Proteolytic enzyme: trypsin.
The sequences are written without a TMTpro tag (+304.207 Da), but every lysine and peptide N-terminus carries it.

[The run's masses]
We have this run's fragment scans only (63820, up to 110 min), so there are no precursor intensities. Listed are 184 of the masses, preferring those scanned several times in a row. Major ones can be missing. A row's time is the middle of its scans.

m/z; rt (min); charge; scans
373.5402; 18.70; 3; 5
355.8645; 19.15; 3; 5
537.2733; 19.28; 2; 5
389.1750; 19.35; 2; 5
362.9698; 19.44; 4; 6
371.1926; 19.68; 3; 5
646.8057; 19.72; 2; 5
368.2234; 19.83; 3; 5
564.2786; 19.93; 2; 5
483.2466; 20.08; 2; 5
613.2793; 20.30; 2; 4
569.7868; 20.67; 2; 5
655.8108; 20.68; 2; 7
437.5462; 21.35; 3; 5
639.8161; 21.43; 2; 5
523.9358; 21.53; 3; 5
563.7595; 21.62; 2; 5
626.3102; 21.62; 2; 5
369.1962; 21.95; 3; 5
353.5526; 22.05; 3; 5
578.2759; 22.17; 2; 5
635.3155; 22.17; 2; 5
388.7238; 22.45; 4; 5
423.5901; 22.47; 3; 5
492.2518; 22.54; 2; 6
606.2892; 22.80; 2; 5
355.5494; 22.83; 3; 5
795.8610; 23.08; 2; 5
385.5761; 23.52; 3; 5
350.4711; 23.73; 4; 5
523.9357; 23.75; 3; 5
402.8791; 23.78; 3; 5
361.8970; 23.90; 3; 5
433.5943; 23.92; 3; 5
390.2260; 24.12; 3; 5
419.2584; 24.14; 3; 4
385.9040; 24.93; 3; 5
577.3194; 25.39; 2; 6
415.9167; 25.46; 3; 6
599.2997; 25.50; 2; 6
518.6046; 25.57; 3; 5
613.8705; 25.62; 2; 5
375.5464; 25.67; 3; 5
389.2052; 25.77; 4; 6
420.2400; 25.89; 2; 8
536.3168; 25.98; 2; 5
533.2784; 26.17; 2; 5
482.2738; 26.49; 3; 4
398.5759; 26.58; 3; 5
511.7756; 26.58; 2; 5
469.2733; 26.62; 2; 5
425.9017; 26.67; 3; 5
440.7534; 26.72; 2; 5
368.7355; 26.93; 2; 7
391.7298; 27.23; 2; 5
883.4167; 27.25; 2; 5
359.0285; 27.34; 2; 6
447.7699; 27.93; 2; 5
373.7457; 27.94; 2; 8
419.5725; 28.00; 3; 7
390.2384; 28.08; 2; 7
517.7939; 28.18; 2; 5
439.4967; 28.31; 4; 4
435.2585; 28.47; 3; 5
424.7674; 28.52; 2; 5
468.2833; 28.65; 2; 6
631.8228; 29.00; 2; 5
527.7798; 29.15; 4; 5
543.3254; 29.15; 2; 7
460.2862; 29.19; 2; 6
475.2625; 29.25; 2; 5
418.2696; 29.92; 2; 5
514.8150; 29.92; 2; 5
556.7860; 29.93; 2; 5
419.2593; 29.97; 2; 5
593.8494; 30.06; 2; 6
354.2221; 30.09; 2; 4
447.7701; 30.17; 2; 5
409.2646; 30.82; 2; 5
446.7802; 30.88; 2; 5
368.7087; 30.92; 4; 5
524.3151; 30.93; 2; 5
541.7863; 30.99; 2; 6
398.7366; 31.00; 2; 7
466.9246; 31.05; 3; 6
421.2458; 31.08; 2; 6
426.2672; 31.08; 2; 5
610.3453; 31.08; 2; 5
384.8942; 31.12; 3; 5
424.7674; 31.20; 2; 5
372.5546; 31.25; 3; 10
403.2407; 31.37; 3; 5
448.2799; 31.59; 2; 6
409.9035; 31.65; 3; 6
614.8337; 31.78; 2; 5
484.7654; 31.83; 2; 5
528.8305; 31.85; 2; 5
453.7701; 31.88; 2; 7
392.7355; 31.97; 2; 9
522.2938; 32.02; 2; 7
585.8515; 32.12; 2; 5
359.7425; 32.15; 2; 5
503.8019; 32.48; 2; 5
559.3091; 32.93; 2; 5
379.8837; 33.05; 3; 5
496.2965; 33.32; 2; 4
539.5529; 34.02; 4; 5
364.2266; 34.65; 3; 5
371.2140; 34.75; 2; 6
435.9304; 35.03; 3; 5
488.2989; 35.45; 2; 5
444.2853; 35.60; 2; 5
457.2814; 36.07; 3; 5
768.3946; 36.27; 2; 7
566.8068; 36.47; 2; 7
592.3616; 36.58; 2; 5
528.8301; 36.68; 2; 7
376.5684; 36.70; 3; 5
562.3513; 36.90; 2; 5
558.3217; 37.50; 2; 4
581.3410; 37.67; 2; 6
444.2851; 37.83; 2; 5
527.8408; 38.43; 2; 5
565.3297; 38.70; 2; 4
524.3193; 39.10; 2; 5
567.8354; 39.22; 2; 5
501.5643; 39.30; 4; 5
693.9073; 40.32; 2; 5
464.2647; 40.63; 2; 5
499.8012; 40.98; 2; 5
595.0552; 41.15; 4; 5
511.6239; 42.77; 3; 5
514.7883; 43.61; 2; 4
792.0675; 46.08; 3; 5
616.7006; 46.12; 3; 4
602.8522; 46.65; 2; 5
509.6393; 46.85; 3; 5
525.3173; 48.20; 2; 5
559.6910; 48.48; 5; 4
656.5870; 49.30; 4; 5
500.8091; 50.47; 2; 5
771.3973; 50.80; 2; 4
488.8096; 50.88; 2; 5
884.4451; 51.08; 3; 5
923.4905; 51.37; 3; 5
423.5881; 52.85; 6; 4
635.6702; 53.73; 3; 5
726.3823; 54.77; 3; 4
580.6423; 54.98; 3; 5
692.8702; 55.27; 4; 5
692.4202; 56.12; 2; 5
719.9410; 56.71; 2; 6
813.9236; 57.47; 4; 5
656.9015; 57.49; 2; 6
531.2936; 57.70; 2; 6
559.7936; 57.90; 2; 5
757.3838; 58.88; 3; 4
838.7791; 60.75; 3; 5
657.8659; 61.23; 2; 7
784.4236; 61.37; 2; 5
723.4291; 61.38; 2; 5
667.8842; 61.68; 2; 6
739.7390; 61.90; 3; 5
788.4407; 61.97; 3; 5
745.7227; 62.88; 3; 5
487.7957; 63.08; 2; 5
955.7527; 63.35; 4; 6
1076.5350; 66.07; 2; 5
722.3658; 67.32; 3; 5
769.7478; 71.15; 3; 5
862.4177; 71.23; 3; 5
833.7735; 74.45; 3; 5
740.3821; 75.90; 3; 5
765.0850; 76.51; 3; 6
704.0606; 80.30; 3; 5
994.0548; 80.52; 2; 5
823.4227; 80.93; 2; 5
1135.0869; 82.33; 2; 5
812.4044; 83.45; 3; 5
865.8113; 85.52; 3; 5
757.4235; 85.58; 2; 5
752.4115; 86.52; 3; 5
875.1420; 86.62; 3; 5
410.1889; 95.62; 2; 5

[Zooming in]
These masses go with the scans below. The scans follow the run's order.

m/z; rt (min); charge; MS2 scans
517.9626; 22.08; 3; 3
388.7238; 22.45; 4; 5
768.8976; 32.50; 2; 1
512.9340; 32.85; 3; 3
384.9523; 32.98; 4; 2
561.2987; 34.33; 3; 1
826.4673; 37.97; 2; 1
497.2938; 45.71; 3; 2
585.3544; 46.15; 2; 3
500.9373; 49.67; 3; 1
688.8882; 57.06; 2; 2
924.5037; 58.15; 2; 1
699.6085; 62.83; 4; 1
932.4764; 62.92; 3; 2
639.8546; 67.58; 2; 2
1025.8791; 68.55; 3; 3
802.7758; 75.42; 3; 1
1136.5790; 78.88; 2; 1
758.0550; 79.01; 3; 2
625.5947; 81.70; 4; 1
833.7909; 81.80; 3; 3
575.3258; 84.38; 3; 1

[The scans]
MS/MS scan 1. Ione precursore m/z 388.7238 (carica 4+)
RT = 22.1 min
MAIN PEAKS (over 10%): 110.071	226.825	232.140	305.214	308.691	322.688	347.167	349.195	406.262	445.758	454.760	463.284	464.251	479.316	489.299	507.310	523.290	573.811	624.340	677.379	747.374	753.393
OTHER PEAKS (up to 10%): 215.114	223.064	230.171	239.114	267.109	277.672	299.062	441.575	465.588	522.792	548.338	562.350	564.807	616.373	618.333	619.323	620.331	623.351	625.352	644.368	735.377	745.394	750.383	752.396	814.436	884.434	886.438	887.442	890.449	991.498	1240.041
First choice: TTHEKDGR, probability 0.98
Peaks accounted for:
ion	m/z
H immonium	110.071
y2-NH3	215.114
y2	232.140
internal-TH	239.114
internal-HE	267.109
cleaved tag	305.214
b3²⁺	322.688
y3	347.167
y6³⁺	349.195
b1	406.262
y5-H2O²⁺	445.758
y5²⁺	454.760
a2	479.316
b2-H2O	489.299
b2	507.310
y6²⁺	523.290
internal-KD	548.338
internal-EK	562.350
y7-H2O²⁺	564.807
y7²⁺	573.811
a3	616.373
b3	644.368
internal-EKD	677.379
internal-HEKD	814.436

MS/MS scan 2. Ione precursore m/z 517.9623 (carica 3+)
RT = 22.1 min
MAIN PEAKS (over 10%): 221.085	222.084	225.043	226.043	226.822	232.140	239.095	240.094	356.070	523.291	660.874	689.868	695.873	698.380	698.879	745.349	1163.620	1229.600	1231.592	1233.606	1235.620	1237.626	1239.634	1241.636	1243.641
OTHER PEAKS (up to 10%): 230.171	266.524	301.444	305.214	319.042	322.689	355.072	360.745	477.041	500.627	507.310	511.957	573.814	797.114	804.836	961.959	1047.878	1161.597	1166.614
Same neutral mass as scan 1, at another charge and at about the same time. The peaks in common include that scan's b2, b3²⁺, y2, y6²⁺ and y7²⁺.
First choice: TTHEKDGR, probability 0.90
Peaks accounted for:
ion	m/z
y2	232.140
cleaved tag	305.214
b3²⁺	322.689
b2	507.310
precursor-H2O³⁺	511.957
y6²⁺	523.291
y7²⁺	573.814
b6²⁺	660.874

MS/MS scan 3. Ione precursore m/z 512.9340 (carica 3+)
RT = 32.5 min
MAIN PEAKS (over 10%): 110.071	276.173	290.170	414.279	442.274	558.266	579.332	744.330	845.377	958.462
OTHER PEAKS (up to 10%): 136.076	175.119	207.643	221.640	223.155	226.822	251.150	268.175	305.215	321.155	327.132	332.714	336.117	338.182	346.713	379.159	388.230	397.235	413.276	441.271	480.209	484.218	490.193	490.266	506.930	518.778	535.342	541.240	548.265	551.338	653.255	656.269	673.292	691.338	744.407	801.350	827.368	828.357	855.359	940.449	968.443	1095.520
First choice: HHITADGYYR, probability 0.99
Peaks accounted for:
ion	m/z
H immonium	110.071
Y immonium	136.076
y1	175.119
b1²⁺	221.640
internal-HI-CO	223.155
internal-HI	251.150
b2²⁺	290.170
cleaved tag	305.215
y2-NH3	321.155
internal-YY	327.132
internal-DGY	336.117
y2	338.182
b3²⁺	346.713
b4-H2O²⁺	388.230
b4²⁺	397.235
a1	414.279
b1	442.274
y3-NH3	484.218
b6²⁺	490.266
precursor-H2O³⁺	506.930
b7²⁺	518.778
y4-NH3	541.240
y9²⁺	548.265
a2	551.338
y4	558.266
b2	579.332
y5-NH3	656.269
y5	673.292
y6	744.330
y7-H2O	827.368
y7-NH3	828.357
y7	845.377
y8-H2O	940.449
y8	958.462
y9	1095.520

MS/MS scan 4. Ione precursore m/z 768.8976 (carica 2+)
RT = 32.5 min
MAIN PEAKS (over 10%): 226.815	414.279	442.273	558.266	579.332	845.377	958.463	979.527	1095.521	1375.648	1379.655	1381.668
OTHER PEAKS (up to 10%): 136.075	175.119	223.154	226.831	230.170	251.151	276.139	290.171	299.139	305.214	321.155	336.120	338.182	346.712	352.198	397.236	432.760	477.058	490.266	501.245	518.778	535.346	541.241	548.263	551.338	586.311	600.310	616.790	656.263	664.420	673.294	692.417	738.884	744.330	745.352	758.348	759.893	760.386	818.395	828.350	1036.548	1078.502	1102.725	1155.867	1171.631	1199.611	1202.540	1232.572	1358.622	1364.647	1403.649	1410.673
Same neutral mass as scan 3, at another charge and at about the same time. Recurring here: scan 3's y2, y4, y5, y6, y7, y8, y9 and y9²⁺.
First choice: HHITADGYYR, probability 0.99
Peaks accounted for:
ion	m/z
Y immonium	136.075
y1	175.119
internal-HI-CO	223.154
internal-HI	251.151
cleaved tag	305.214
y2-NH3	321.155
internal-DGY	336.120
y2	338.182
internal-HIT	352.198
a1	414.279
b1	442.273
b6²⁺	490.266
y3	501.245
b7²⁺	518.778
y4-NH3	541.241
y9²⁺	548.263
a2	551.338
y4	558.266
b2	579.332
b8²⁺	600.310
y5-NH3	656.263
a3	664.420
y5	673.294
b3	692.417
y6	744.330
precursor-H2O²⁺	759.893
precursor-NH3²⁺	760.386
y7-NH3	828.350
y7	845.377
y8	958.463
b6	979.527
b7	1036.548
y9-NH3	1078.502
y9	1095.521
b8	1199.611

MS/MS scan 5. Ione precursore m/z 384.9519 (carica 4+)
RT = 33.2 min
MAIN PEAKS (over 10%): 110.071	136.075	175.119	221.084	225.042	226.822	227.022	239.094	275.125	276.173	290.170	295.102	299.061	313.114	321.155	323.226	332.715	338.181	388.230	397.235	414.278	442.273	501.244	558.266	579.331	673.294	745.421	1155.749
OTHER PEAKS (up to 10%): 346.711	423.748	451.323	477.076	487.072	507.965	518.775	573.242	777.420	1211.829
Same neutral mass as scan 3, in a different charge state. Recurring here: that scan's b2²⁺, b3²⁺, b4²⁺, b7²⁺, y1, y2, y4 and y5.
First choice: HHITADGYYR, probability 0.99
Peaks accounted for:
ion	m/z
H immonium	110.071
Y immonium	136.075
y1	175.119
b2²⁺	290.170
y2-NH3	321.155
y2	338.181
b3²⁺	346.711
b4-H2O²⁺	388.230
b4²⁺	397.235
a1	414.278
b5-H2O²⁺	423.748
b1	442.273
y3	501.244
b7²⁺	518.775
y4	558.266
b2	579.331
y5	673.294

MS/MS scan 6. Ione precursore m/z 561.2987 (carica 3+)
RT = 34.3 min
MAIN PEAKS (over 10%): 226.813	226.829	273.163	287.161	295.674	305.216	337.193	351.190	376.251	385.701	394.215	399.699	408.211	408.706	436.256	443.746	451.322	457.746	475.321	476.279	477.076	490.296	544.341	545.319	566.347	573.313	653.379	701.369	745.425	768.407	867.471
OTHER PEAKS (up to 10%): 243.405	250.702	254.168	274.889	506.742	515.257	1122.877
First choice: MHQNVN(deam)SDK, probability 0.99
Peaks accounted for:
ion	m/z
b2²⁺	287.161
cleaved tag	305.216
b3²⁺	351.190
b4-NH3²⁺	399.699
b4²⁺	408.211
b1	436.256
y1	451.322
b5²⁺	457.746
b6-NH3²⁺	506.742
b6²⁺	515.257
a2	545.319
y2	566.347
b2	573.313
y3	653.379
b3	701.369
y4	768.407
y5	867.471

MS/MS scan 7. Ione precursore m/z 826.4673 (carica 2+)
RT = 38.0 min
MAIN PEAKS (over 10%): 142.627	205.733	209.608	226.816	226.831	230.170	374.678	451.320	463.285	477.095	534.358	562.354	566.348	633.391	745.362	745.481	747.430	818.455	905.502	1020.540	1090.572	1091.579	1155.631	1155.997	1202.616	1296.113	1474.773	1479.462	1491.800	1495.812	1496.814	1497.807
First choice: GTVANPNQDK, probability 0.99
Peaks accounted for:
ion	m/z
y1	451.320
b2	463.285
a3	534.358
b3	562.354
y2	566.348
b4	633.391
b5	747.430
y5	905.502
y7	1090.572

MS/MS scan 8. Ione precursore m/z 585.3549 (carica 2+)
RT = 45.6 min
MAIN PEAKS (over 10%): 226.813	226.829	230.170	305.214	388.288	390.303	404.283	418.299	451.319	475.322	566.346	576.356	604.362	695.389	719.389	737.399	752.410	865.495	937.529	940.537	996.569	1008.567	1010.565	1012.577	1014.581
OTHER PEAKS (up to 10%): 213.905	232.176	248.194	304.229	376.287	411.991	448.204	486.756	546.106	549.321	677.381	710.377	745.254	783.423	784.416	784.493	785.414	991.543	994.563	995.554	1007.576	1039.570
First choice: none found

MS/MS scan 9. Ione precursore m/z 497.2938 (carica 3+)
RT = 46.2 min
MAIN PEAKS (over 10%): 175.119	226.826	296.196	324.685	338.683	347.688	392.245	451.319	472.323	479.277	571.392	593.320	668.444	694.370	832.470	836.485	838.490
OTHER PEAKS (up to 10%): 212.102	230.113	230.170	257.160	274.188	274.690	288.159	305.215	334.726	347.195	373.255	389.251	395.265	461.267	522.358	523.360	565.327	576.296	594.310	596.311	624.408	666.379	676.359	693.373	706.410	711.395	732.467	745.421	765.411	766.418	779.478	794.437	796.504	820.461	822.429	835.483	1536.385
First choice: SSNTQPVVVVR, probability 0.99
Peaks accounted for:
ion	m/z
y1	175.119
internal-TQ-H2O	212.102
internal-TQ	230.113
y2-NH3	257.160
y2	274.188
internal-PVV	296.196
cleaved tag	305.215
y6²⁺	334.726
y3	373.255
b1	392.245
internal-PVVV	395.265
b2-H2O	461.267
y4	472.323
b2	479.277
a3	565.327
y5	571.392
b3-NH3	576.296
b3	593.320
y6	668.444
b4-H2O	676.359
b4	694.370
y7-NH3	779.478
a5	794.437
y7	796.504
b5	822.429

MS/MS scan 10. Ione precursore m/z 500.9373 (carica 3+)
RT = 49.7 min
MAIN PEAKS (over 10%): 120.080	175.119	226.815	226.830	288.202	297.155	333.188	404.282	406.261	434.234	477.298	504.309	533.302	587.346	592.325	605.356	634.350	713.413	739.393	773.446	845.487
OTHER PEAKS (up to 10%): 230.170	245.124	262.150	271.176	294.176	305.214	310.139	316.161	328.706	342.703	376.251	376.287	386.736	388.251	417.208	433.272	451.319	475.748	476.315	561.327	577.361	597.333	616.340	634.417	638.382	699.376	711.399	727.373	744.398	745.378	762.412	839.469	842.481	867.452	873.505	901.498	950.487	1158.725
First choice: TADFQTVTASR, probability 0.99
Peaks accounted for:
ion	m/z
F immonium	120.080
y1	175.119
y2-NH3	245.124
y2	262.150
cleaved tag	305.214
y3-NH3	316.161
y3	333.188
b1	406.261
y4-NH3	417.208
y4	434.234
b2	477.298
y5	533.302
b3	592.325
y6-H2O	616.340
y6	634.350
a4	711.399
b4	739.393
y7-H2O	744.398
y7-NH3	745.378
y7	762.412
b5	867.452
b6-H2O	950.487

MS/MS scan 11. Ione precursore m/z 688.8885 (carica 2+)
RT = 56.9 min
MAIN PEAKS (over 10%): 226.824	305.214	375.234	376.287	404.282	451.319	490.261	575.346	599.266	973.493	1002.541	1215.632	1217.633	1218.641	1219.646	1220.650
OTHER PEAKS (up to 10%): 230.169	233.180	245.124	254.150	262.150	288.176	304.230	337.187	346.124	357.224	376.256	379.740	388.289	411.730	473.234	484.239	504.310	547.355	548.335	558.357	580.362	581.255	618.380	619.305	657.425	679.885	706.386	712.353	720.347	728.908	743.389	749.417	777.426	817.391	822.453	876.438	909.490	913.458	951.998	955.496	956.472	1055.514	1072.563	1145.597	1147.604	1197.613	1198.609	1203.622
First choice: VPGVTEDISR, probability 0.99
Peaks accounted for:
ion	m/z
y2-NH3	245.124
internal-PGV	254.150
y2	262.150
cleaved tag	305.214
internal-TED	346.124
y3-H2O	357.224
y3	375.234
a1	376.287
b1	404.282
y4-NH3	473.234
internal-PGVTE	484.239
y4	490.261
b3	558.357
internal-PGVTED	599.266
y5	619.305
b4	657.425
precursor-H2O²⁺	679.885
y6	720.347
y8	876.438
y9-NH3	956.472
y9	973.493
b7	1002.541

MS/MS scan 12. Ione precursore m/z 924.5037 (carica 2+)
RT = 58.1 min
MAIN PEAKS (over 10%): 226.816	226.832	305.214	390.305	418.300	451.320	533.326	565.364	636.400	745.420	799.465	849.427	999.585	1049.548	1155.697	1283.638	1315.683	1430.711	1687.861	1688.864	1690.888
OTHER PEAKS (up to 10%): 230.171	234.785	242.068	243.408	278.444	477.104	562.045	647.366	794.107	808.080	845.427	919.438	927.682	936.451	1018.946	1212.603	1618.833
First choice: IN(deam)NSDSLYANK, probability 0.99
Peaks accounted for:
ion	m/z
cleaved tag	305.214
a1	390.305
b1	418.300
y1	451.320
b2	533.326
y2	565.364
y3	636.400
b3	647.366
y4	799.465
b5	849.427
b6-NH3	919.438
b6	936.451
y6	999.585
b7	1049.548
b8	1212.603
b9	1283.638
y9	1315.683
y10	1430.711

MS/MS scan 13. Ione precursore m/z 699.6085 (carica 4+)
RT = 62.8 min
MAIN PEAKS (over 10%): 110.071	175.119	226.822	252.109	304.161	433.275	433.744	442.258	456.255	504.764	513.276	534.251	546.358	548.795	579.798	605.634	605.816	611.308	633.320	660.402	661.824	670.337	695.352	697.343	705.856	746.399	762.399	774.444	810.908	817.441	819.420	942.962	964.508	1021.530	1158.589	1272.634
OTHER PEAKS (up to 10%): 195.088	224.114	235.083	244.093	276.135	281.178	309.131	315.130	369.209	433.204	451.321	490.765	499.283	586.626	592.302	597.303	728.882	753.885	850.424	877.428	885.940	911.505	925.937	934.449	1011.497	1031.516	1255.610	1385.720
First choice: QINNHNANEAINHGFALVTEER, probability 0.99
Peaks accounted for:
ion	m/z
H immonium	110.071
y1	175.119
internal-HG	195.088
internal-NH-CO	224.114
internal-NE	244.093
internal-NH	252.109
internal-GFA	276.135
y2	304.161
internal-NHG	309.131
internal-ANE	315.130
y3	433.204
b1	433.275
b5²⁺	456.255
b6-NH3²⁺	504.764
b6²⁺	513.276
y4	534.251
b2	546.358
b7²⁺	548.795
y10²⁺	579.798
b13³⁺	592.302
b8-NH3²⁺	597.303
b8²⁺	605.816
b14³⁺	611.308
y5	633.320
b3	660.402
b9-NH3²⁺	661.824
b9²⁺	670.337
precursor-NH3⁴⁺	695.352
b10-NH3²⁺	697.343
b10²⁺	705.856
y13²⁺	728.882
y6	746.399
b11-NH3²⁺	753.885
b11²⁺	762.399
b4	774.444
b12-NH3²⁺	810.908
y7	817.441
b12²⁺	819.420
y15²⁺	850.424
y16-NH3²⁺	877.428
y16²⁺	885.940
b5	911.505
y17-NH3²⁺	934.449
y17²⁺	942.962
y8	964.508
y18²⁺	1011.497
y9	1021.530
y10	1158.589
y11-NH3	1255.610
y11	1272.634
y12	1385.720

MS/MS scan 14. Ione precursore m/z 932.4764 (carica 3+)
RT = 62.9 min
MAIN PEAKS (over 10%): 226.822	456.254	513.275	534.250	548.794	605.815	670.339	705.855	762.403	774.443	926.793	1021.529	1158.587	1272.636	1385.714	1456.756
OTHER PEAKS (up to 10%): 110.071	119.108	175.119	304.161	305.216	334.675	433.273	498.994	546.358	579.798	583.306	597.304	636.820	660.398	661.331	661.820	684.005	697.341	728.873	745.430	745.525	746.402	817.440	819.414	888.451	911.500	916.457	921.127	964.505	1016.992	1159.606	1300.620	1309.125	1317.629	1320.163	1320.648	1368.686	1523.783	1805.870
The same neutral mass as scan 13, at another charge and at about the same time. Recurring here: scan 13's y7, y8, y9, y10, y10²⁺, y11, y12 and y13²⁺.
First choice: QINNHNANEAINHGFALVTEER, probability 0.99
Peaks accounted for:
ion	m/z
H immonium	110.071
y1	175.119
y2	304.161
cleaved tag	305.216
b1	433.273
b5²⁺	456.254
b6²⁺	513.275
y4	534.250
b2	546.358
b7²⁺	548.794
y10²⁺	579.798
b8-NH3²⁺	597.304
b8²⁺	605.815
y11²⁺	636.820
b3	660.398
b9-H2O²⁺	661.331
b9-NH3²⁺	661.820
b9²⁺	670.339
b10-NH3²⁺	697.341
b10²⁺	705.855
y13²⁺	728.873
y6	746.402
b11²⁺	762.403
b4	774.443
y7	817.440
b12²⁺	819.414
b5	911.500
b14²⁺	916.457
precursor-NH3³⁺	926.793
y8	964.505
b16-NH3²⁺	1016.992
y9	1021.529
y10	1158.587
y11	1272.636
y12-NH3	1368.686
y12	1385.714
y13	1456.756
b11	1523.783

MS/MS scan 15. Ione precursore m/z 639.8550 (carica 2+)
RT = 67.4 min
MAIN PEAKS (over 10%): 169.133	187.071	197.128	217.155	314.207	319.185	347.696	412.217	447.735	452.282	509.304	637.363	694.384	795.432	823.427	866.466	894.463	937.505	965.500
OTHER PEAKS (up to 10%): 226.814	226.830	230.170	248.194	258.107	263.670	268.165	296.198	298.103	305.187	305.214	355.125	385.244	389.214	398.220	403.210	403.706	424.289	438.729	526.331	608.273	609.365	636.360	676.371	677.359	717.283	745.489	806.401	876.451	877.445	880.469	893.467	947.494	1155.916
First choice: FGQGEAAPVV, probability 0.99
Peaks accounted for:
ion	m/z
internal-PV-CO	169.133
internal-GE	187.071
internal-PV	197.128
y2	217.155
internal-GEA	258.107
internal-APV	268.165
y3-H2O	296.198
cleaved tag	305.214
y3	314.207
y4	385.244
a1	424.289
b1	452.282
b2	509.304
a3	609.365
b3	637.363
b4-H2O	676.371
b4-NH3	677.359
b4	694.384
a5	795.432
b5-NH3	806.401
b5	823.427
a6	866.466
b6-H2O	876.451
b6-NH3	877.445
b6	894.463
a7	937.505
b7-H2O	947.494
b7	965.500

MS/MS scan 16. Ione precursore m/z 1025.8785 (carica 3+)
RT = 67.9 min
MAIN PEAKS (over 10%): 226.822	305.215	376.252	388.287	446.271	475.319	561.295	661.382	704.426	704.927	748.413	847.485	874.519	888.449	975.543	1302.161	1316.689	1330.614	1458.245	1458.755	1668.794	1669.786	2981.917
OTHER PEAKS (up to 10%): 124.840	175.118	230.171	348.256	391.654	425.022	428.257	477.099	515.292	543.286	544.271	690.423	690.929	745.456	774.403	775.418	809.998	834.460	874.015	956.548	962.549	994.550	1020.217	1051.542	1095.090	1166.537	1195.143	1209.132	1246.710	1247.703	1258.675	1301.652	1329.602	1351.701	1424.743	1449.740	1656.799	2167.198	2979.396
First choice: AVGESVQKPLEYYDNNVN(deam)GTLR, probability 0.99
Peaks accounted for:
ion	m/z
y1	175.118
cleaved tag	305.215
a1	348.256
b1	376.252
y4-H2O	428.257
y4	446.271
b2	475.319
y5-H2O	543.286
y5-NH3	544.271
y5	561.295
b4	661.382
b8²⁺	704.426
b8²⁺+i	704.927
b5	748.413
y7	774.403
b6	847.485
b11²⁺	874.015
y8	888.449
b7	975.543
y10	1166.537
y11	1329.602
y11+i	1330.614
y14	1668.794

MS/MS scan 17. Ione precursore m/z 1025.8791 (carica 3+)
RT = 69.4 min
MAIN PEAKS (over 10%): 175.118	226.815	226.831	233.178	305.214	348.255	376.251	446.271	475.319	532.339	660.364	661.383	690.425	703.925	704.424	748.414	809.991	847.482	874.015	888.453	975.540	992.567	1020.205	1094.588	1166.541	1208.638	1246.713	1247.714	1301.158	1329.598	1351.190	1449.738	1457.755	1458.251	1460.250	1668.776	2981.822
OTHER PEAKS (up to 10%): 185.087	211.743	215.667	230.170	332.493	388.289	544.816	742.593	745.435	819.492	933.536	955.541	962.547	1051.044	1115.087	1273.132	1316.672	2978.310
Same precursor as scan 16. Shared peaks include scan 16's b8²⁺, b11²⁺, y1, y4, y8, y10, y11 and y14.
First choice: AVGESVQKPLEYYDNNVN(deam)GTLR, probability 0.98
Peaks accounted for:
ion	m/z
y1	175.118
cleaved tag	305.214
a1	348.255
b1	376.251
y4	446.271
b2	475.319
b3	532.339
y6	660.364
b4	661.383
b8²⁺	704.424
b5	748.414
a6	819.492
b6	847.482
b11²⁺	874.015
y8	888.453
b12²⁺	955.541
b7	975.540
precursor-NH3³⁺	1020.205
y15²⁺	1051.044
b14²⁺	1094.588
y16²⁺	1115.087
y10	1166.541
b16²⁺	1208.638
y20²⁺	1301.158
y11	1329.598
y14	1668.776

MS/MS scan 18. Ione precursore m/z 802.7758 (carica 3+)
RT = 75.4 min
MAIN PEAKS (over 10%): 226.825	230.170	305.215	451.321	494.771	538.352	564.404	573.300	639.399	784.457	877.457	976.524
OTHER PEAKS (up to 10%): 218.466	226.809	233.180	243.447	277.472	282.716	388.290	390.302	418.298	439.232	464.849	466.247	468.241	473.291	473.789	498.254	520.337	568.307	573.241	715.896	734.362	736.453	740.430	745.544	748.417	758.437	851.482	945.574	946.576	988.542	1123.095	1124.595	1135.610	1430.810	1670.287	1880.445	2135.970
First choice: LSQDEVPVVFHDGDLK, probability 0.99
Peaks accounted for:
ion	m/z
cleaved tag	305.215
a1	390.302
b1	418.298
y1	451.321
y6²⁺	494.771
y2	564.404
y7²⁺	568.307
y10²⁺	715.896
y4	736.453
b4	748.417
y5	851.482
b5	877.457
b6	976.524
y6	988.542
y7	1135.610
y10	1430.810

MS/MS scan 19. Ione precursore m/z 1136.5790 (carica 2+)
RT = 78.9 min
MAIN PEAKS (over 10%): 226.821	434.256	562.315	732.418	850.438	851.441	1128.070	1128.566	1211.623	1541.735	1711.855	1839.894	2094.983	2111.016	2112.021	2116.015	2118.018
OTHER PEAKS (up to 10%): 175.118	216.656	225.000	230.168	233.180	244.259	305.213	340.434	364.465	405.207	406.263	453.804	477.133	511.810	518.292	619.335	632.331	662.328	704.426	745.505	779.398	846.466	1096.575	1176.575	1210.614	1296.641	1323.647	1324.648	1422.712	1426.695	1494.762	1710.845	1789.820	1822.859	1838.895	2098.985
First choice: EQGLNSENFVAFNLTER, probability 0.99
Peaks accounted for:
ion	m/z
y1	175.118
cleaved tag	305.213
y3	405.207
a1	406.263
b1	434.256
y4	518.292
b2	562.315
b3	619.335
y5	632.331
a4	704.426
b4	732.418
y6	779.398
b5	846.466
y7	850.438
y9	1096.575
precursor-NH3²⁺	1128.070
b8	1176.575
y10	1210.614
b9	1323.647
b9+i	1324.648
b10	1422.712
y12	1426.695
y15	1710.845
y16	1838.895
y16+i	1839.894

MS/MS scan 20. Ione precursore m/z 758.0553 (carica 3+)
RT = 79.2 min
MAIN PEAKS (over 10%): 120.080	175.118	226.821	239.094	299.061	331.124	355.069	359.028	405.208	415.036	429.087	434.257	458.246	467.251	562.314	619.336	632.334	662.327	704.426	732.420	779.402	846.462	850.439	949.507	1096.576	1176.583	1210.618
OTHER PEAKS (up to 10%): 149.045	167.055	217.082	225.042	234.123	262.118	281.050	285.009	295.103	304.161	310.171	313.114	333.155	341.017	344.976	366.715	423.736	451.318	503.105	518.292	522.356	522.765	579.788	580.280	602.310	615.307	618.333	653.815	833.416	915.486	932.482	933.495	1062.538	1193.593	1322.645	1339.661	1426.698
The same neutral mass as scan 19, in a different charge state and at about the same time. Shared peaks include that scan's y3, y4, y5, y6, y7, y9, y10 and y12.
First choice: EQGLNSENFVAFNLTER, probability 0.99
Peaks accounted for:
ion	m/z
F immonium	120.080
y1	175.118
internal-SE	217.082
internal-NF-CO	234.123
internal-NF	262.118
y2	304.161
internal-NSE-H2O	313.114
internal-NSE	331.124
internal-AFN	333.155
y3	405.208
b1	434.257
y4	518.292
b2	562.314
b3-NH3	602.310
y5-NH3	615.307
b3	619.336
y5	632.334
a4	704.426
b4	732.420
y6	779.402
y7-NH3	833.416
b5	846.462
y7	850.439
b6-H2O	915.486
y8-NH3	932.482
b6	933.495
y8	949.507
b7	1062.538
y9	1096.576
b8	1176.583
y10-NH3	1193.593
y10	1210.618
y11-NH3	1322.645
y11	1339.661
y12	1426.698

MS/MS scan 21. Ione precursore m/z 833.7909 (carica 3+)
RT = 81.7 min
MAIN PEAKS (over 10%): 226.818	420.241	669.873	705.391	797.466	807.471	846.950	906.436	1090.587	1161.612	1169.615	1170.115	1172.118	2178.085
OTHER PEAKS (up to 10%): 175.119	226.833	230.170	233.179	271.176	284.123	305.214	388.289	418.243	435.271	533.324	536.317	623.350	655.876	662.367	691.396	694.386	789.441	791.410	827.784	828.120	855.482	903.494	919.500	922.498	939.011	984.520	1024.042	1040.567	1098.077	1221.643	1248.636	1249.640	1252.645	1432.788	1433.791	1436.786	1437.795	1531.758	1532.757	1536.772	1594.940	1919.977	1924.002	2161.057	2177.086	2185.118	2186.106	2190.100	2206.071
First choice: DIEEDKAPADLASTFLR, probability 0.99
Peaks accounted for:
ion	m/z
y1	175.119
y2-NH3	271.176
internal-PAD	284.123
cleaved tag	305.214
y3-NH3	418.243
b1	420.241
y3	435.271
b2	533.324
y4	536.317
y5	623.350
b3	662.367
b6²⁺	669.873
y6	694.386
b7²⁺	705.391
b9²⁺	789.441
b4	791.410
y12²⁺	797.466
y7	807.471
precursor-H2O³⁺	827.784
precursor-NH3³⁺	828.120
b10²⁺	846.950
b11²⁺	903.494
b5	906.436
y14²⁺	919.500
y8	922.498
b12²⁺	939.011
b14-H2O²⁺	1024.042
y16²⁺	1040.567
y10	1090.587
b15-NH3²⁺	1098.077

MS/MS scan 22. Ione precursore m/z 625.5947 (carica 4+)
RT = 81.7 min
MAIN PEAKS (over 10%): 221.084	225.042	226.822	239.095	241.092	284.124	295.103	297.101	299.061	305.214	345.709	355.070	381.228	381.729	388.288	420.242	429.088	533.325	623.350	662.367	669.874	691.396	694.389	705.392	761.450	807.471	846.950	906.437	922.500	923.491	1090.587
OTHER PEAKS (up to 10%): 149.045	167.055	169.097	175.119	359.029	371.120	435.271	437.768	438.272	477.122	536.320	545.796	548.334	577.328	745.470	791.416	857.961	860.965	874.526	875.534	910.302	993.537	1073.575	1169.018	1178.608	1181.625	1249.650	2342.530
The same neutral mass as scan 21, at another charge and at about the same time. Shared peaks include that scan's y1, y3, y4, y5, y6, y7, y8 and y10.
First choice: DIEEDKAPADLASTFLR, probability 0.99
Peaks accounted for:
ion	m/z
y1	175.119
internal-PAD	284.124
cleaved tag	305.214
b1	420.242
y3	435.271
b2	533.325
y4	536.320
y10²⁺	545.796
y5	623.350
b3	662.367
b6²⁺	669.874
y6	694.389
b7²⁺	705.392
b4	791.416
y7	807.471
b10²⁺	846.950
b5	906.437
y8	922.500
y9	993.537
y10	1090.587

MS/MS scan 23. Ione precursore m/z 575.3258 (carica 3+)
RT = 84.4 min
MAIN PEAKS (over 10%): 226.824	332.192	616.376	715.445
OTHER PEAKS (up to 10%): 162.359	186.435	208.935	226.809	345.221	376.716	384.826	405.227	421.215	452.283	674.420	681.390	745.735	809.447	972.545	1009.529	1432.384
First choice: FTQAGAEVSALLGR, probability 0.99
Peaks accounted for:
ion	m/z
y3	345.221
b1	452.283
y6	616.376
b3	681.390
y7	715.445
b5	809.447
y10	972.545
b7	1009.529

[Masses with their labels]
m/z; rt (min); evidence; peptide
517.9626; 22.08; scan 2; TTHEKDGR
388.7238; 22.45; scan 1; TTHEKDGR
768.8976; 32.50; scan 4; HHITADGYYR
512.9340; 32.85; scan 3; HHITADGYYR
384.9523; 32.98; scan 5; HHITADGYYR
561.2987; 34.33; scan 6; MHQNVN(deam)SDK
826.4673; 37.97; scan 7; GTVANPNQDK
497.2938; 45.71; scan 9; SSNTQPVVVVR
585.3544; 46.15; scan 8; not assigned
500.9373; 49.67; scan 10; TADFQTVTASR
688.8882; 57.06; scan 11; VPGVTEDISR
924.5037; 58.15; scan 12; IN(deam)NSDSLYANK
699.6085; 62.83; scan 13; QINNHNANEAINHGFALVTEER
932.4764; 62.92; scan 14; QINNHNANEAINHGFALVTEER
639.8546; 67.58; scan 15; FGQGEAAPVV
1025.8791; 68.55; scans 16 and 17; AVGESVQKPLEYYDNNVN(deam)GTLR
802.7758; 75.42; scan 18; LSQDEVPVVFHDGDLK
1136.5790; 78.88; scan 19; EQGLNSENFVAFNLTER
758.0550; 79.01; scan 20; EQGLNSENFVAFNLTER
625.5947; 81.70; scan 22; DIEEDKAPADLASTFLR
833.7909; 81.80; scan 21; DIEEDKAPADLASTFLR
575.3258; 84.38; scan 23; FTQAGAEVSALLGR